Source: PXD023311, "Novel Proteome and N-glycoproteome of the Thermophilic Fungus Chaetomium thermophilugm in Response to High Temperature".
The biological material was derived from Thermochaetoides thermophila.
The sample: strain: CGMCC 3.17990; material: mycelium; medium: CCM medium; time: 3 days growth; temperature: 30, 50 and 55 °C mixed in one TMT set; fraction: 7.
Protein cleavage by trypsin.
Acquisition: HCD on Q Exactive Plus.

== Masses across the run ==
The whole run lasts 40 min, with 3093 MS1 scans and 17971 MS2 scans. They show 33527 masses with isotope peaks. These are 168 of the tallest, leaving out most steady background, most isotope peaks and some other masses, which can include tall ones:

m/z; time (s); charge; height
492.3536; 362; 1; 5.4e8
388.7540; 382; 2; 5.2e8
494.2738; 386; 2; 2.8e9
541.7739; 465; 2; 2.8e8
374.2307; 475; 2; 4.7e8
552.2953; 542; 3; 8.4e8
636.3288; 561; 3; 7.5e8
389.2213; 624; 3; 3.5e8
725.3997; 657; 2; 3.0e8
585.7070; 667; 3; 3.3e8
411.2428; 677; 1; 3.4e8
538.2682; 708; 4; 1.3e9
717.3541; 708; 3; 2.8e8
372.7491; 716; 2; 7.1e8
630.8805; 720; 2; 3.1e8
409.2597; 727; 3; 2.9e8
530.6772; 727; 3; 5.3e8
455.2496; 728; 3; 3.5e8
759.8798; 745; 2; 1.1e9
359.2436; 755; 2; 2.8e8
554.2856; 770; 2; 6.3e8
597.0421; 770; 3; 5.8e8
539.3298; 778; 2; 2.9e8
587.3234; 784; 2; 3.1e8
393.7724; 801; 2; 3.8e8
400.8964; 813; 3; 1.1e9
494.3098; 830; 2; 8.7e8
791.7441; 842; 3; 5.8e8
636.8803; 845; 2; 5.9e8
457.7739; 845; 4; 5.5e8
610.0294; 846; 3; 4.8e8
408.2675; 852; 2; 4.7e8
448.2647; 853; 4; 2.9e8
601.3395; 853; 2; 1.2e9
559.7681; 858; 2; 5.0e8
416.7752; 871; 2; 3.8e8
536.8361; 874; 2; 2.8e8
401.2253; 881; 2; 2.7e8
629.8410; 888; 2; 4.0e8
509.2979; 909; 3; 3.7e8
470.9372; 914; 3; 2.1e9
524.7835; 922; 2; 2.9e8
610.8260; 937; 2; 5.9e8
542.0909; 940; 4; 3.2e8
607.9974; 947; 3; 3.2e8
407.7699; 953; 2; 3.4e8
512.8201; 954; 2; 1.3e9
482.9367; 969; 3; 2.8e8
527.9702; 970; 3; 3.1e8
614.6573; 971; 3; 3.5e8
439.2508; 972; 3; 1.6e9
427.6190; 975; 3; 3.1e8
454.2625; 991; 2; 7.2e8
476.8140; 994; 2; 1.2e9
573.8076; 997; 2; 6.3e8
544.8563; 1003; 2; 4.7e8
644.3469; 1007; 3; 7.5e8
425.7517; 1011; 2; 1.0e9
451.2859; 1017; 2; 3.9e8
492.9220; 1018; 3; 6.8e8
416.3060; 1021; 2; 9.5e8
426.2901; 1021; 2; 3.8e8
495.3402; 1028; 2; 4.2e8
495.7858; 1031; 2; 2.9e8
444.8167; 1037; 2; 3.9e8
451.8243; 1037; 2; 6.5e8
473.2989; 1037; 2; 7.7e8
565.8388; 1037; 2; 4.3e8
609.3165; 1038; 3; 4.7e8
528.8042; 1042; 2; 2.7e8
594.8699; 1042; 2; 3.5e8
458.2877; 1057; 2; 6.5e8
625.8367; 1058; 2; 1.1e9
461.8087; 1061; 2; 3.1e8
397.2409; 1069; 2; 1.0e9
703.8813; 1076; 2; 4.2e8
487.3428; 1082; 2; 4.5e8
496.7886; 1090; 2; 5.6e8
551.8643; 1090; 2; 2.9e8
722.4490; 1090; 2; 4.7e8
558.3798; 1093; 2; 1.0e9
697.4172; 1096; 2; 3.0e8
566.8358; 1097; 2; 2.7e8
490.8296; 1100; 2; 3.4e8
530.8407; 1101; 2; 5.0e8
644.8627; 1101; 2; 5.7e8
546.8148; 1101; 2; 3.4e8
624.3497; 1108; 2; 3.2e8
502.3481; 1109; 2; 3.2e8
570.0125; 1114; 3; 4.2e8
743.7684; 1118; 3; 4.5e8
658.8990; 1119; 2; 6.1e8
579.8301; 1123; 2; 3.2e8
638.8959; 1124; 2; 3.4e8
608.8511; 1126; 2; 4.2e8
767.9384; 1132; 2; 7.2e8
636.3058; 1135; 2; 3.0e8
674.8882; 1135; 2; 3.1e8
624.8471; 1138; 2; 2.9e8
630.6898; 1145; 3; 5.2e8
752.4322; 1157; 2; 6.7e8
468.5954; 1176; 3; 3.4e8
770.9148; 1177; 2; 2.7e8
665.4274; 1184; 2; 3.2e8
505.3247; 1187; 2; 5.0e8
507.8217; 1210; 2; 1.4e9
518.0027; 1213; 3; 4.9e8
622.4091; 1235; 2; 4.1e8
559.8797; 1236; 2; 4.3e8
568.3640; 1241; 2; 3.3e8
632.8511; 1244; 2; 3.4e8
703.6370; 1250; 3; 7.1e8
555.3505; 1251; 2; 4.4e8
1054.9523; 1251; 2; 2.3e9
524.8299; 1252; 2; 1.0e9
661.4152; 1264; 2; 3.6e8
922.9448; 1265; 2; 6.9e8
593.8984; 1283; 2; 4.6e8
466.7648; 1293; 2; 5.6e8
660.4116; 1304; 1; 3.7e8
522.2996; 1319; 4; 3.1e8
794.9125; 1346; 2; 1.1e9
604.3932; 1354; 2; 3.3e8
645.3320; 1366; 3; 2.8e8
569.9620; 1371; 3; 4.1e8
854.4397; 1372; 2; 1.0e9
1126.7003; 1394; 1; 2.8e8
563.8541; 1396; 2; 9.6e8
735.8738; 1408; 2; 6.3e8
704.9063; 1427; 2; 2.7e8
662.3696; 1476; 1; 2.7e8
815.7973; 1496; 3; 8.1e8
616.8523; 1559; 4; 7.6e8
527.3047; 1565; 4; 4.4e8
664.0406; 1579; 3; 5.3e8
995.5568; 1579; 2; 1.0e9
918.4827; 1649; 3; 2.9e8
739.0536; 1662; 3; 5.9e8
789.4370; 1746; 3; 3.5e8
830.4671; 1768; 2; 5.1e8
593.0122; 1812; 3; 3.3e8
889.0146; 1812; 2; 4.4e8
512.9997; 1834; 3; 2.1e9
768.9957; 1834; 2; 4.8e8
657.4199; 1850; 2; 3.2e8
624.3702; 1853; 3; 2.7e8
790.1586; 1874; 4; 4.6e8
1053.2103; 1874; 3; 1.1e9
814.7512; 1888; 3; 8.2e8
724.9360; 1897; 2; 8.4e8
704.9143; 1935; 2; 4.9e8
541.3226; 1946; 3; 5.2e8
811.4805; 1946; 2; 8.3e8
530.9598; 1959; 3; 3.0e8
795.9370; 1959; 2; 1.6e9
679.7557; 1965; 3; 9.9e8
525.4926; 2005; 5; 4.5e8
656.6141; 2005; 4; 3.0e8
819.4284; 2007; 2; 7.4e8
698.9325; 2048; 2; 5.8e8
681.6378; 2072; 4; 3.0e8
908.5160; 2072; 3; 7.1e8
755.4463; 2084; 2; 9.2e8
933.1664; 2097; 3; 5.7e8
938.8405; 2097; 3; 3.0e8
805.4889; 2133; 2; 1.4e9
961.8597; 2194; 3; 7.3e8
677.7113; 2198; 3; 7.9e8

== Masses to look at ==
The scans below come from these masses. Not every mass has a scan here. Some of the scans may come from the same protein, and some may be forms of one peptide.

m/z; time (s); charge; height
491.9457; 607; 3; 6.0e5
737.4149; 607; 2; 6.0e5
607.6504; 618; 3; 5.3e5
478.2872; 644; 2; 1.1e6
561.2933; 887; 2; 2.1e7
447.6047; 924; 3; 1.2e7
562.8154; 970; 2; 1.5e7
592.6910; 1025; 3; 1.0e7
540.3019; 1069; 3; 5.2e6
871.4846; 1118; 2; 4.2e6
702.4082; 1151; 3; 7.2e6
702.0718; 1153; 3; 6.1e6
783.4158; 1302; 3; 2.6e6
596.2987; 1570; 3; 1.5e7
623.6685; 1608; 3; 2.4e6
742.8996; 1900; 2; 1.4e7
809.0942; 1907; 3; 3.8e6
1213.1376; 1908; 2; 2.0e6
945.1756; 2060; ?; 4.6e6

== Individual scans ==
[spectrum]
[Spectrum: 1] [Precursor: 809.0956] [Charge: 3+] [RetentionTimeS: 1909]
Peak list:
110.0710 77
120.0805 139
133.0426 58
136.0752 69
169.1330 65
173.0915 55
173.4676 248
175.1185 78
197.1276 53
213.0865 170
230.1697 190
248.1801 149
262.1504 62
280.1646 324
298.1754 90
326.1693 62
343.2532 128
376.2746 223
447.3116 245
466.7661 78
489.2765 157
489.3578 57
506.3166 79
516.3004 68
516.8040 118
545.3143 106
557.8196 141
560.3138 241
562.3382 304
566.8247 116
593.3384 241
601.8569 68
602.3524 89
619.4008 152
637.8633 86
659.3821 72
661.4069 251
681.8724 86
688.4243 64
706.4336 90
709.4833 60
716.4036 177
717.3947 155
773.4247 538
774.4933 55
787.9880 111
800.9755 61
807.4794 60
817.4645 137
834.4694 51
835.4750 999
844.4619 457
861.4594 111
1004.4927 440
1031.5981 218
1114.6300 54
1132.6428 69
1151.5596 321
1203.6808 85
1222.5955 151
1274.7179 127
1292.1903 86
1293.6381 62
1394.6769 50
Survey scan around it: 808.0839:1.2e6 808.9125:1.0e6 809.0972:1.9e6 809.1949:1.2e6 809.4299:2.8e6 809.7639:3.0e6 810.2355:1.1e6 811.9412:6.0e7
Proposed sequence: (tmt)-LYISEPVTAAFC(cam)AGGVAGAVSR
Reliability: 0.99
Lower-ranked matches: nothing close
Identified fragments:
ion	m/z
imm(F)	120.08
imm(C(cam))	133.04
imm(Y)	136.08
internal PV-28	169.13
internal TA	173.09
y1	175.12
internal PV	197.13
tag ion	230.17
y2	262.15
internal PVT-18	280.16
internal PVT	298.18
internal EPV	326.17
b1	343.25
y5	489.28
b2	506.32
y6	560.31
b3	619.40
y7	659.38
b4-18	688.42
b4	706.43
y8	716.40
y9	773.42
a5	807.48
b5-18	817.46
b5	835.48
y10	844.46
y11	1004.49
b7	1031.60
b8-18	1114.63
b8	1132.64
y12	1151.56
b9	1203.68
y13	1222.60
b10	1274.72
y14	1293.64
y15	1394.68

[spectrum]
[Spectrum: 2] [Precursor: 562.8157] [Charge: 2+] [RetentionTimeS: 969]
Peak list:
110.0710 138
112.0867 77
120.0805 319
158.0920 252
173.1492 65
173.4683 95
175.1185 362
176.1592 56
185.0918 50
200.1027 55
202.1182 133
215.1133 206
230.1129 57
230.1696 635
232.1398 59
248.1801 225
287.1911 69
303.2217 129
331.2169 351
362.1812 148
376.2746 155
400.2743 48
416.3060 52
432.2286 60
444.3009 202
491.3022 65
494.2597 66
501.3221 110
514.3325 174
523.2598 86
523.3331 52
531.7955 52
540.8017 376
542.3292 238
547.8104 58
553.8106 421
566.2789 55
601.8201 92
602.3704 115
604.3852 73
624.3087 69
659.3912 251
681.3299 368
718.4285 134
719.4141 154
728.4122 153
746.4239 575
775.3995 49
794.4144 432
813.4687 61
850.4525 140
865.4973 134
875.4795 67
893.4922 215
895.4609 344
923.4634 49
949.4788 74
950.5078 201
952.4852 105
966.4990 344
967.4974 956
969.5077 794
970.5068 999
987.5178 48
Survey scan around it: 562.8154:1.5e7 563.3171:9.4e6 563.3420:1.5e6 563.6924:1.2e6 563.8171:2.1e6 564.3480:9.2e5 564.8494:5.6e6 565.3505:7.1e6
Proposed sequence: (tmt)-TLGTGSFGR
Reliability: 0.99
Lower-ranked matches: nothing close
Identified fragments:
ion	m/z
imm(R-17)	112.09
imm(F)	120.08
y1-17	158.09
y1	175.12
y2-17	215.11
tag ion	230.17
y2	232.14
a1	303.22
b1	331.22
y3-17	362.18
a2	416.31
b2	444.30
b3	501.32
y5	523.26
parent-18^2	553.81
b4	602.37
y6	624.31
b5	659.39
y7	681.33
a6	718.43
b6-18	728.41
b6	746.42
y8	794.41
a7	865.50
b7-18	875.48
b7	893.49
b8	950.51

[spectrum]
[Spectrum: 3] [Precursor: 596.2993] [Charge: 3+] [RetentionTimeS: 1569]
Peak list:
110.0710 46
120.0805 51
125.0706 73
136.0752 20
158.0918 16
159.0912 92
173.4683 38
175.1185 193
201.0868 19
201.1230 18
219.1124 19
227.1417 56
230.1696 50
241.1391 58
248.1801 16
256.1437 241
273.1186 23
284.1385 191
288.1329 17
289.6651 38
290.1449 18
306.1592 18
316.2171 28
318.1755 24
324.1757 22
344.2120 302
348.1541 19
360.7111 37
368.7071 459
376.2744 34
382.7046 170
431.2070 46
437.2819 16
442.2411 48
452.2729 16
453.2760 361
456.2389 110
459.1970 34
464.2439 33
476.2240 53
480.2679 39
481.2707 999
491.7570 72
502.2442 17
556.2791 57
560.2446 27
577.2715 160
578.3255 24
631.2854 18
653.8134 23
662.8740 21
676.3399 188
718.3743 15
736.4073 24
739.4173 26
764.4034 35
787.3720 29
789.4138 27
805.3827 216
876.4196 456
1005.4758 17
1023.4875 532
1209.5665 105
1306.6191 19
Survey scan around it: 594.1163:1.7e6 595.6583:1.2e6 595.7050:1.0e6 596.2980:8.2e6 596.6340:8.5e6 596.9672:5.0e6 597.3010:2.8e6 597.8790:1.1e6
Proposed sequence: (tmt)-NHPWFAEVTWDR
Reliability: 0.99
Lower-ranked matches: nothing close
Identified fragments:
ion	m/z
imm(H)	110.07
imm(F)	120.08
y1-17	158.09
imm(W)	159.09
y1	175.12
internal AE	201.09
internal VT	201.12
internal FA	219.11
tag ion	230.17
b2^2	241.14
internal PW-28	256.14
y2-17	273.12
internal PW	284.14
internal TW	288.13
b3^2	289.67
y2	290.14
a1	316.22
b1	344.21
internal FAE	348.15
b4^2	382.70
internal PWF	431.21
a2	453.28
b5^2	456.24
y3-17	459.20
b2-17	464.24
y3	476.22
b2	481.27
b6^2	491.76
internal PWFA	502.24
b7^2	556.28
y4-17	560.24
y4	577.27
b3	578.33
internal PWFAE	631.29
y10^2	653.81
y5	676.34
a4	736.41
b4	764.40
y6-18	787.37
y6	805.38
y7	876.42
y8-18	1005.48
y8	1023.49
y9	1209.57
y10	1306.62

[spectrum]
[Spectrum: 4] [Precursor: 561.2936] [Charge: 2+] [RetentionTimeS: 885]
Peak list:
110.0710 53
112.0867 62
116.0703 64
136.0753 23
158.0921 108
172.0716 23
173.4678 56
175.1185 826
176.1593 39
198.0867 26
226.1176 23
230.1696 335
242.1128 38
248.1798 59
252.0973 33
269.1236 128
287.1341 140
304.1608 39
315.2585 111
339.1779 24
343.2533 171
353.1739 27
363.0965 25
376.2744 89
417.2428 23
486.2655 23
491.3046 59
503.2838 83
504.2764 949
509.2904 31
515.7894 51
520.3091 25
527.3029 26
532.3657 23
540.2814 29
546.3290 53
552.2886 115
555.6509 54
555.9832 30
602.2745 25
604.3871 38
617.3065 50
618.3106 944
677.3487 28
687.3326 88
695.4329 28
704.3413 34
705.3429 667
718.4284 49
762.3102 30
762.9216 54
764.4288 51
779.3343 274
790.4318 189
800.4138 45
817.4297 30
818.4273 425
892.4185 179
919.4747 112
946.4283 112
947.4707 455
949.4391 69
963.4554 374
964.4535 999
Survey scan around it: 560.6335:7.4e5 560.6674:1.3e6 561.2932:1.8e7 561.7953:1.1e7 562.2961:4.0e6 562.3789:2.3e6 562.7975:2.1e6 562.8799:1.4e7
Proposed sequence: (tmt)-LC(cam)DSIER
Reliability: 0.99
Lower-ranked matches: nothing close
Identified fragments:
ion	m/z
imm(R-17)	112.09
y1-17	158.09
y1	175.12
tag ion	230.17
y2-17	287.13
y2	304.16
a1	315.26
b1	343.25
internal C(cam)DS	363.10
y3	417.24
y4-18	486.27
b2	503.28
y4	504.28
parent-18^2	552.29
y5-17	602.27
b3	618.31
a4	677.35
b4-18	687.33
b4	705.34
y6-17	762.31
y6	779.33
a5	790.43
b5-18	800.41
b5	818.43
a6	919.47
b6	947.47

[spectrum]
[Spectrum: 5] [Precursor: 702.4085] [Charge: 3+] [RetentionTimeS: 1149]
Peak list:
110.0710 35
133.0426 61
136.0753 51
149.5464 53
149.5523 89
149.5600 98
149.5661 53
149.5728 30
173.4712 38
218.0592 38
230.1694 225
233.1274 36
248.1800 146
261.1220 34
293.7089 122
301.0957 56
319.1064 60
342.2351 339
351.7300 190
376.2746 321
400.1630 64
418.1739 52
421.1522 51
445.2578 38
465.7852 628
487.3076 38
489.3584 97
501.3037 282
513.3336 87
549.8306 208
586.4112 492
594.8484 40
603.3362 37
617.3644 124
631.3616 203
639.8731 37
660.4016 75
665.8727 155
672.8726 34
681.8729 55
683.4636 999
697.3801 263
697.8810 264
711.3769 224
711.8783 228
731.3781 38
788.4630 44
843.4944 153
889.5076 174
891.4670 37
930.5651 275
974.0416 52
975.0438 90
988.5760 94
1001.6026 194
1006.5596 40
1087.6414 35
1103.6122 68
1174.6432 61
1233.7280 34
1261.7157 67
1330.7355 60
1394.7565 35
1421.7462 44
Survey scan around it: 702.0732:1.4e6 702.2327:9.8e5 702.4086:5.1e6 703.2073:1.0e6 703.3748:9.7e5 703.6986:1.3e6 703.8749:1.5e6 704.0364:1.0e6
Proposed sequence: (tmt)-K(tmt)DIDAPYC(cam)PPIK(tmt) as its M+1 isotope
Reliability: 0.99
Lower-ranked matches: nothing close
Identified fragments:
ion	m/z
imm(C(cam))	133.04
imm(Y)	136.08
tag ion	230.17
internal PY-28	233.13
internal PY	261.12
y3^2	293.71
y4^2	342.24
b2^2	351.73
y1	376.27
internal PYC(cam)	421.15
b4^2	465.79
y2	489.36
b5^2	501.30
b6^2	549.83
y3	586.41
b7^2	631.36
y4	683.46
b8^2	711.38
b8^2+i	711.88
y5	843.49
b4	930.57
b5	1001.60
y6	1006.56
y7	1103.61
y8	1174.64
a7	1233.73
b7	1261.72
b8	1421.75

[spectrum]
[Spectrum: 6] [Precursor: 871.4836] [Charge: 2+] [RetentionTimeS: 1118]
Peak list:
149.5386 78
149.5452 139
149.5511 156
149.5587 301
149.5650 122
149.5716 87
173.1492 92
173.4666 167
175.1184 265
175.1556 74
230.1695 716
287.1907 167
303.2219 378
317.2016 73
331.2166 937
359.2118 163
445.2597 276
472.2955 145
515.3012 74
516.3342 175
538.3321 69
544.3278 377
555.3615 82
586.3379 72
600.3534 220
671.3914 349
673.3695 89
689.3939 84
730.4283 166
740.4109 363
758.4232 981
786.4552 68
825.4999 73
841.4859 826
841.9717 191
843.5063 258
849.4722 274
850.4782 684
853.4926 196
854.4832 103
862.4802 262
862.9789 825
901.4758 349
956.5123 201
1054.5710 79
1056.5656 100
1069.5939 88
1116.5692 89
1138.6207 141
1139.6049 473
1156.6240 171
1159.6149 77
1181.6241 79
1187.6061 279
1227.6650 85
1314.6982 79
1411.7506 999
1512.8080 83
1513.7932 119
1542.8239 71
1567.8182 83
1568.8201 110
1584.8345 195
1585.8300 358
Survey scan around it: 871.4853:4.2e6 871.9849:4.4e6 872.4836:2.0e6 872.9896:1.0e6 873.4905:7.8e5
Proposed sequence: (tmt)-TPSASLDTGGAPVLAR
Reliability: 0.99
Lower-ranked matches: nothing close
Identified fragments:
ion	m/z
y1	175.12
tag ion	230.17
a1	303.22
b1	331.22
b3	515.30
y5-17	538.33
y5	555.36
b4	586.34
b5	673.37
b6	786.46
y9	841.49
parent-18^2	862.48
b7	901.48
y10	956.51
y11	1069.59
b10	1116.57
y12-18	1138.62
y12-17	1139.60
y12	1156.62
a11	1159.61
b11	1187.61
y13	1227.67
y14	1314.70
y15	1411.75

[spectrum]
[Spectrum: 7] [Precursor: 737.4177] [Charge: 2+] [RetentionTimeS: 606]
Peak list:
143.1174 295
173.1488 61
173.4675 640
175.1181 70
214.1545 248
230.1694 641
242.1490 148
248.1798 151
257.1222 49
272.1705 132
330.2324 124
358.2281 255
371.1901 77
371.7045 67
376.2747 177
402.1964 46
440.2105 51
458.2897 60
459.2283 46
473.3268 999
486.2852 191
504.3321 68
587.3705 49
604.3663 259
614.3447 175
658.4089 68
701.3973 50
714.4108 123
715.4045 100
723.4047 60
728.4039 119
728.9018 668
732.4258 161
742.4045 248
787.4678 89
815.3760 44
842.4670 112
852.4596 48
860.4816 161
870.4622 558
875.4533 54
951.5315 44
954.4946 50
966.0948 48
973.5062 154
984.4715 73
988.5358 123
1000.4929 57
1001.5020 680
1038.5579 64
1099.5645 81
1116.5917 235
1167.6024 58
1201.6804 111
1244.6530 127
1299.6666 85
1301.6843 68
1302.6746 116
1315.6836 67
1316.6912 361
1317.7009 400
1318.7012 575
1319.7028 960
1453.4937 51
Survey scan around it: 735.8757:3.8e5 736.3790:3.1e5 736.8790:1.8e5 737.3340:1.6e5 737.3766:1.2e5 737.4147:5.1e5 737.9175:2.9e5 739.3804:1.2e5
Proposed sequence: (tmt)-QQQQQMPK(tmt)
Reliability: 0.99
Lower-ranked matches: nothing close
Identified fragments:
ion	m/z
tag ion	230.17
internal QQ	257.12
a1	330.23
b1	358.23
y1	376.27
a2	458.29
y2	473.33
b2	486.29
y3	604.37
b3	614.34
y4-18	714.41
y4-17	715.40
parent-18^2	728.40
parent-17^2	728.90
y4	732.43
b4	742.40
a5	842.47
y5	860.48
b5	870.46
a6	973.51
b6-17	984.47
y6	988.54
b6	1001.50
y7-17	1099.56
y7	1116.59

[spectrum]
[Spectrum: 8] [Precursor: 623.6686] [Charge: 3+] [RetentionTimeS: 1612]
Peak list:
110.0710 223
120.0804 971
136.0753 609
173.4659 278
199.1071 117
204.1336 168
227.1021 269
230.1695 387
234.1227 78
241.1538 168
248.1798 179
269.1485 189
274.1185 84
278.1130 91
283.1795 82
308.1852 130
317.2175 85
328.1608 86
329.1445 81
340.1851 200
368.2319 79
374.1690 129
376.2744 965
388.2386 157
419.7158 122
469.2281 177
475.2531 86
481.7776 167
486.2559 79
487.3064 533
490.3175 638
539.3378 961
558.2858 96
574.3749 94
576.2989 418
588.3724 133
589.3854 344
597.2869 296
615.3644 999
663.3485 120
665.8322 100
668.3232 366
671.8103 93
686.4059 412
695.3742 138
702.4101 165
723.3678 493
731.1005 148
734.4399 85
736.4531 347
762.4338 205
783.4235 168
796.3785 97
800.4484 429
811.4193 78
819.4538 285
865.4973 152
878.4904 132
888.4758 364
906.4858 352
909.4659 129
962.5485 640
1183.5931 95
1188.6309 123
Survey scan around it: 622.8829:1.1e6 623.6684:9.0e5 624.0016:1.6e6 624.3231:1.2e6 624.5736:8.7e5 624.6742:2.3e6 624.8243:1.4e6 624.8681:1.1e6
Proposed sequence: (tmt)-SAVQFGSYNFYK(tmt)
Reliability: 0.99
Lower-ranked matches: nothing close
Identified fragments:
ion	m/z
imm(F)	120.08
imm(Y)	136.08
tag ion	230.17
internal YN	278.11
y1	376.27
b2	388.24
b3	487.31
y2	539.34
b4	615.36
y3	686.41
a5	734.44
b5	762.43
y4-17	783.42
y4	800.45
b6	819.45
a7	878.49
b7-18	888.48
b7	906.49
b9	1183.59

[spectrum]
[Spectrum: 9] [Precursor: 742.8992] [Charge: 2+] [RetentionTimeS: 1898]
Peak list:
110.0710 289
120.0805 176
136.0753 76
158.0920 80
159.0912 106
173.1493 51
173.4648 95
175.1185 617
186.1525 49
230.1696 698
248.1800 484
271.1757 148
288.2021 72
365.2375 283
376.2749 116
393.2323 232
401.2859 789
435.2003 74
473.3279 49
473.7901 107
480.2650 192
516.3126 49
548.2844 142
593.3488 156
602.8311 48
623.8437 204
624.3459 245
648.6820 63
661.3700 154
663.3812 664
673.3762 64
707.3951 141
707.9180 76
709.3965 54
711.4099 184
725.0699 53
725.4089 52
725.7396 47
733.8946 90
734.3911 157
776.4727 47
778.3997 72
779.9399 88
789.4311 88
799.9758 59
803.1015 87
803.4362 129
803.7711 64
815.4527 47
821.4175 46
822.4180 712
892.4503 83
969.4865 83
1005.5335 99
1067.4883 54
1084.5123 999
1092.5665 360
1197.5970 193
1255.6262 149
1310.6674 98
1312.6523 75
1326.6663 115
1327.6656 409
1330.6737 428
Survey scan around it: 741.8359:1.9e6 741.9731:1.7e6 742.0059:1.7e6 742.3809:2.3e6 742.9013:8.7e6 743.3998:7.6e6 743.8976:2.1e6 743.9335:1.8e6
Proposed sequence: (tmt)-YSLNDFDILR
Reliability: 0.99
Lower-ranked matches: nothing close
Identified fragments:
ion	m/z
imm(F)	120.08
imm(Y)	136.08
y1-17	158.09
y1	175.12
tag ion	230.17
y2-17	271.18
y2	288.20
a1	365.24
b1	393.23
y3	401.29
b2	480.27
y4	516.31
b3	593.35
y5	663.38
b4	707.40
parent-18^2	733.89
parent-17^2	734.39
b5	822.42
y7	892.45
b6	969.49
y8	1005.53
b7-17	1067.49
b7	1084.51
y9	1092.57
b8	1197.60

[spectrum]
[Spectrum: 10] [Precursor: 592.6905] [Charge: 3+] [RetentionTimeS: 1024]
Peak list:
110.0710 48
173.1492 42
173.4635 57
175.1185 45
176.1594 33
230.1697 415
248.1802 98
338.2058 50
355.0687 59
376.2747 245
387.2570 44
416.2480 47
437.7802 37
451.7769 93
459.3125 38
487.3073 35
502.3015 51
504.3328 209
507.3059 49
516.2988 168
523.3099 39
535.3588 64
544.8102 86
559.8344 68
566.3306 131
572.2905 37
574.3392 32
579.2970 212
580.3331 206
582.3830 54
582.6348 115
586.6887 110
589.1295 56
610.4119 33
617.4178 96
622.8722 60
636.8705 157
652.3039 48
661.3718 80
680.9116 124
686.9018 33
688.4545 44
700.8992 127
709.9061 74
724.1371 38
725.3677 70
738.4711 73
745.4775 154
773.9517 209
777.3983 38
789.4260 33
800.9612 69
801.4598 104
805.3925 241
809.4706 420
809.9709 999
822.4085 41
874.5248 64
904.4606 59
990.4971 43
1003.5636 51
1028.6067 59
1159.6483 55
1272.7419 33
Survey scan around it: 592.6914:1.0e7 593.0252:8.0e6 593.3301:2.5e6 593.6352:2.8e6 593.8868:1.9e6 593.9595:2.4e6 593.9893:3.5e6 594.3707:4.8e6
Proposed sequence: (tmt)-WK(tmt)EEGAIQK(tmt)
Reliability: 0.99
Lower-ranked matches: nothing close
Identified fragments:
ion	m/z
tag ion	230.17
y1	376.27
b2^2	387.26
b1	416.25
b3^2	451.78
y2-17	487.31
y2	504.33
b4^2	516.30
b5^2	544.81
b6^2	580.33
parent-18^3	586.69
y3	617.42
b7^2	636.87
y8^2	680.91
y4	688.45
b8^2	700.90
y5	745.48
y6	874.52
y7	1003.56
b6	1159.65
b7	1272.74

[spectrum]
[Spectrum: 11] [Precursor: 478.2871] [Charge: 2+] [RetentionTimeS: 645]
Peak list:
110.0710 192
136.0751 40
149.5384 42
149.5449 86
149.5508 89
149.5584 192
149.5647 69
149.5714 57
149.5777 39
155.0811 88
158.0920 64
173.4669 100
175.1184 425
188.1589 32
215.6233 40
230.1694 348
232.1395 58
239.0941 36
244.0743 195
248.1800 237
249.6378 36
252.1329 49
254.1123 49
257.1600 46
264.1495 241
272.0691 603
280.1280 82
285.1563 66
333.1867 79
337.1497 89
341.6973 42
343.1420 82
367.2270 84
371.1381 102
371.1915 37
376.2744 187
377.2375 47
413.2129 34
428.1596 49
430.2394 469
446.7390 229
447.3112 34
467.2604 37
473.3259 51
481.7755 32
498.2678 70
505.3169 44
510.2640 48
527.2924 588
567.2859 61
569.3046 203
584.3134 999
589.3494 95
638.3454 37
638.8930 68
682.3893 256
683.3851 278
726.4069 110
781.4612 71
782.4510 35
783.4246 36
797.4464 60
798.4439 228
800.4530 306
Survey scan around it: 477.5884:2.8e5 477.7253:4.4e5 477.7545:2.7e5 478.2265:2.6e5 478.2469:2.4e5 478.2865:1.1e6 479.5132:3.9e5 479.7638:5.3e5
Proposed sequence: none found

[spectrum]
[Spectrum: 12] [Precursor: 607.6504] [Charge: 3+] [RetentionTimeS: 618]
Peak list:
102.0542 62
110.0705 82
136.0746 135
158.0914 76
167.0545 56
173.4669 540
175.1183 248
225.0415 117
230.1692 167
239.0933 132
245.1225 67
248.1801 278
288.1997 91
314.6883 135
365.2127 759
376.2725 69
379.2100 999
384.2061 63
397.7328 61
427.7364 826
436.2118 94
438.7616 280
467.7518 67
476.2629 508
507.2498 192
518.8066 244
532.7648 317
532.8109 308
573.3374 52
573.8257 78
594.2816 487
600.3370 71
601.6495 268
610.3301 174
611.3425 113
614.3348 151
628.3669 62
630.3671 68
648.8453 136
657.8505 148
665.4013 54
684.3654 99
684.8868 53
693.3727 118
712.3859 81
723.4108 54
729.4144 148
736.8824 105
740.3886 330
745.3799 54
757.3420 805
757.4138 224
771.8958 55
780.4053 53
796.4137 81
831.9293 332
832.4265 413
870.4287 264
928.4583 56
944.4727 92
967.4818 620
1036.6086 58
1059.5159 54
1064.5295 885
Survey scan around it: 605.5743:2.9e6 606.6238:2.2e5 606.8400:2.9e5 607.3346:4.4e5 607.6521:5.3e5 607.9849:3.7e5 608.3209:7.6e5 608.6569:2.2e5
Proposed sequence: (tmt)-RQNEPPIYSASSSR
Reliability: 0.99
Lower-ranked matches: nothing close
Identified fragments:
ion	m/z
imm(E)	102.05
imm(Y)	136.07
y1-17	158.09
y1	175.12
tag ion	230.17
y2-17	245.12
b3^2	314.69
b4^2	379.21
b5^2	427.74
y4	436.21
b6-17^2	467.75
b6^2	476.26
y5	507.25
y10^2	532.76
b7^2	532.81
y6	594.28
parent-18^3	601.65
b3-17	611.34
b8^2	614.33
b3	628.37
b9-18^2	648.85
b9^2	657.85
b10-18^2	684.37
b10^2	693.37
a4	729.41
b11^2	736.88
b4-17	740.39
y7	757.34
b4	757.41
b12-17^2	771.90
b12^2	780.41
y8	870.43
y9	967.48
y10	1064.53

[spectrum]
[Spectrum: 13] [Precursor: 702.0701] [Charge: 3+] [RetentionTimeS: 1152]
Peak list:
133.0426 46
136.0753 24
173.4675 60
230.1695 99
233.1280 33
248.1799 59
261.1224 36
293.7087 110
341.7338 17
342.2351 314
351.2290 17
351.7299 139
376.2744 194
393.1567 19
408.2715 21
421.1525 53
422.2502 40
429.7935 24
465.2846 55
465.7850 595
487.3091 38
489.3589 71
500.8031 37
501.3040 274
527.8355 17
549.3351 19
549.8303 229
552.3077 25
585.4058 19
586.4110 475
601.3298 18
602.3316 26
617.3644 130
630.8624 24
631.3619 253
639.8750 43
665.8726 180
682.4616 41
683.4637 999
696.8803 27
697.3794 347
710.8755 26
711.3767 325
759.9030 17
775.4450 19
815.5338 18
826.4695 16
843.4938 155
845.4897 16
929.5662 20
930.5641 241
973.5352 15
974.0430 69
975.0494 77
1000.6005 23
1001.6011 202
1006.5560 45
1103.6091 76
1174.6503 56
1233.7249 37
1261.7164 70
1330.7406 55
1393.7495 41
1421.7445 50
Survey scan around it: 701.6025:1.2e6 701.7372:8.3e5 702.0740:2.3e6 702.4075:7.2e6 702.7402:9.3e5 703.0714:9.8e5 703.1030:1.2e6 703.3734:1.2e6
Proposed sequence: (tmt)-K(tmt)DIDAPYC(cam)PPIK(tmt)
Reliability: 0.99
Lower-ranked matches: nothing close
Identified fragments:
ion	m/z
imm(C(cam))	133.04
imm(Y)	136.08
tag ion	230.17
internal PY-28	233.13
internal PY	261.12
y3^2	293.71
y4^2	342.24
b2^2	351.73
y1	376.27
b3^2	408.27
internal PYC(cam)	421.15
y5^2	422.25
b4^2	465.79
y2	489.36
b5^2	501.30
b6^2	549.83
y7^2	552.31
y3	586.41
b7^2	631.36
y4	683.46
b8^2	711.38
b9^2	759.90
b3	815.53
y5-17	826.47
y5	843.49
b4	930.56
b5	1001.60
y6	1006.56
y7	1103.61
y8	1174.65
a7	1233.72
b7	1261.72
a8	1393.75
b8	1421.74

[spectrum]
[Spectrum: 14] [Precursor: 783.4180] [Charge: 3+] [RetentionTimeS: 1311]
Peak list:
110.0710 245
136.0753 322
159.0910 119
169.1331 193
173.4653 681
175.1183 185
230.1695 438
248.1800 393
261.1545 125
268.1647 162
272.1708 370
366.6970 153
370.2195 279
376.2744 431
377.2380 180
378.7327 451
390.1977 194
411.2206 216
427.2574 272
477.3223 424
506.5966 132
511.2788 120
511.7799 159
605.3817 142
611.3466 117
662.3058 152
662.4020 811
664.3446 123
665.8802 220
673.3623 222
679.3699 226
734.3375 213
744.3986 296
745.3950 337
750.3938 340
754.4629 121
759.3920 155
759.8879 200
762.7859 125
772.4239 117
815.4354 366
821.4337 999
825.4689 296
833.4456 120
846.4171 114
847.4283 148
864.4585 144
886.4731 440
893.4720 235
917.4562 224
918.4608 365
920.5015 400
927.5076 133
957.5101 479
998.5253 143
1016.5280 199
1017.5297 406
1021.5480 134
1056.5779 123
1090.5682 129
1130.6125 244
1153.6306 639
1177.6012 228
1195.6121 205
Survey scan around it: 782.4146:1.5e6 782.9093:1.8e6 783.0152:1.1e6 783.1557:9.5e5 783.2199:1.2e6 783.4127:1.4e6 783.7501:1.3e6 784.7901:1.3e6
Proposed sequence: (tmt)-FSQSAAVTSSPVAAAASQSVPR
Reliability: 0.99
Lower-ranked matches: nothing close
Identified fragments:
ion	m/z
y1	175.12
tag ion	230.17
internal PVA	268.16
y2	272.17
b1	377.24
y14^2	664.34
y6	673.36
y7	744.40
b5	750.39
y8	815.44
b6	821.43
y9	886.47
b7	920.50
y10	957.51
b8	1021.55
y11	1056.58
b9-18	1090.57
y12	1153.63
b10-18	1177.60
b10	1195.61

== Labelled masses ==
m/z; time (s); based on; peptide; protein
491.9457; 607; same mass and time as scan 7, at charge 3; (tmt)-QQQQQMPK(tmt); Mitochondrial thiamine pyrophosphate carrier 1 (G0S9B6)
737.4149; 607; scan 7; (tmt)-QQQQQMPK(tmt); Mitochondrial thiamine pyrophosphate carrier 1 (G0S9B6)
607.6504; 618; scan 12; (tmt)-RQNEPPIYSASSSR; Uncharacterized protein (G0SGX2)
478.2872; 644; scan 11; unknown; -
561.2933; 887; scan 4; (tmt)-LC(cam)DSIER; Uncharacterized protein (G0SGX2)
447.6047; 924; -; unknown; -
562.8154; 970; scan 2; (tmt)-TLGTGSFGR; cAMP-dependent protein kinase (G0S518)
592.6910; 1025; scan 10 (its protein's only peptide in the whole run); (tmt)-WK(tmt)EEGAIQK(tmt); Xylulose kinase (G0S4E8) (rests on one peptide)
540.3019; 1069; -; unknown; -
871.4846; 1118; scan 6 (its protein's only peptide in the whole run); (tmt)-TPSASLDTGGAPVLAR; mRNA-capping enzyme subunit alpha (G0S4P1) (rests on one peptide)
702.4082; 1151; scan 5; (tmt)-K(tmt)DIDAPYC(cam)PPIK(tmt) as its M+1 isotope; cAMP-dependent protein kinase (G0S518)
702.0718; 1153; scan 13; (tmt)-K(tmt)DIDAPYC(cam)PPIK(tmt); cAMP-dependent protein kinase (G0S518)
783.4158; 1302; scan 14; (tmt)-FSQSAAVTSSPVAAAASQSVPR; cAMP-dependent protein kinase (G0S518)
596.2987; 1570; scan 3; (tmt)-NHPWFAEVTWDR; cAMP-dependent protein kinase (G0S518)
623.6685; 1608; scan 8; (tmt)-SAVQFGSYNFYK(tmt); Mitochondrial thiamine pyrophosphate carrier 1 (G0S9B6)
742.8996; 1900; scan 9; (tmt)-YSLNDFDILR; cAMP-dependent protein kinase (G0S518)
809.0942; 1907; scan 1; (tmt)-LYISEPVTAAFC(cam)AGGVAGAVSR; Mitochondrial thiamine pyrophosphate carrier 1 (G0S9B6)
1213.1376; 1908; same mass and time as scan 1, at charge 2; (tmt)-LYISEPVTAAFC(cam)AGGVAGAVSR; Mitochondrial thiamine pyrophosphate carrier 1 (G0S9B6)
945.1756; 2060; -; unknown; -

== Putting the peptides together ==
- Scans 1, 7 and 8: 3 peptides of Mitochondrial thiamine pyrophosphate carrier 1 (CTHT_0045240, G0S9B6, Chaetomium thermophilum). These scans cover residues 29-36, 45-66 and 124-135 of its 353 residues.
- Scans 2, 3, 5, 9, 13 and 14: 5 peptides of cAMP-dependent protein kinase (CTHT_0023760, G0S518, Chaetomium thermophilum). These scans cover residues 34-55, 203-221, 441-452 and 456-467 of its 501 residues.
- Scans 4 and 12: 2 peptides of Uncharacterized protein (CTHT_0067880, G0SGX2, Chaetomium thermophilum). These scans cover residues 9-22 and 337-343 of its 390 residues.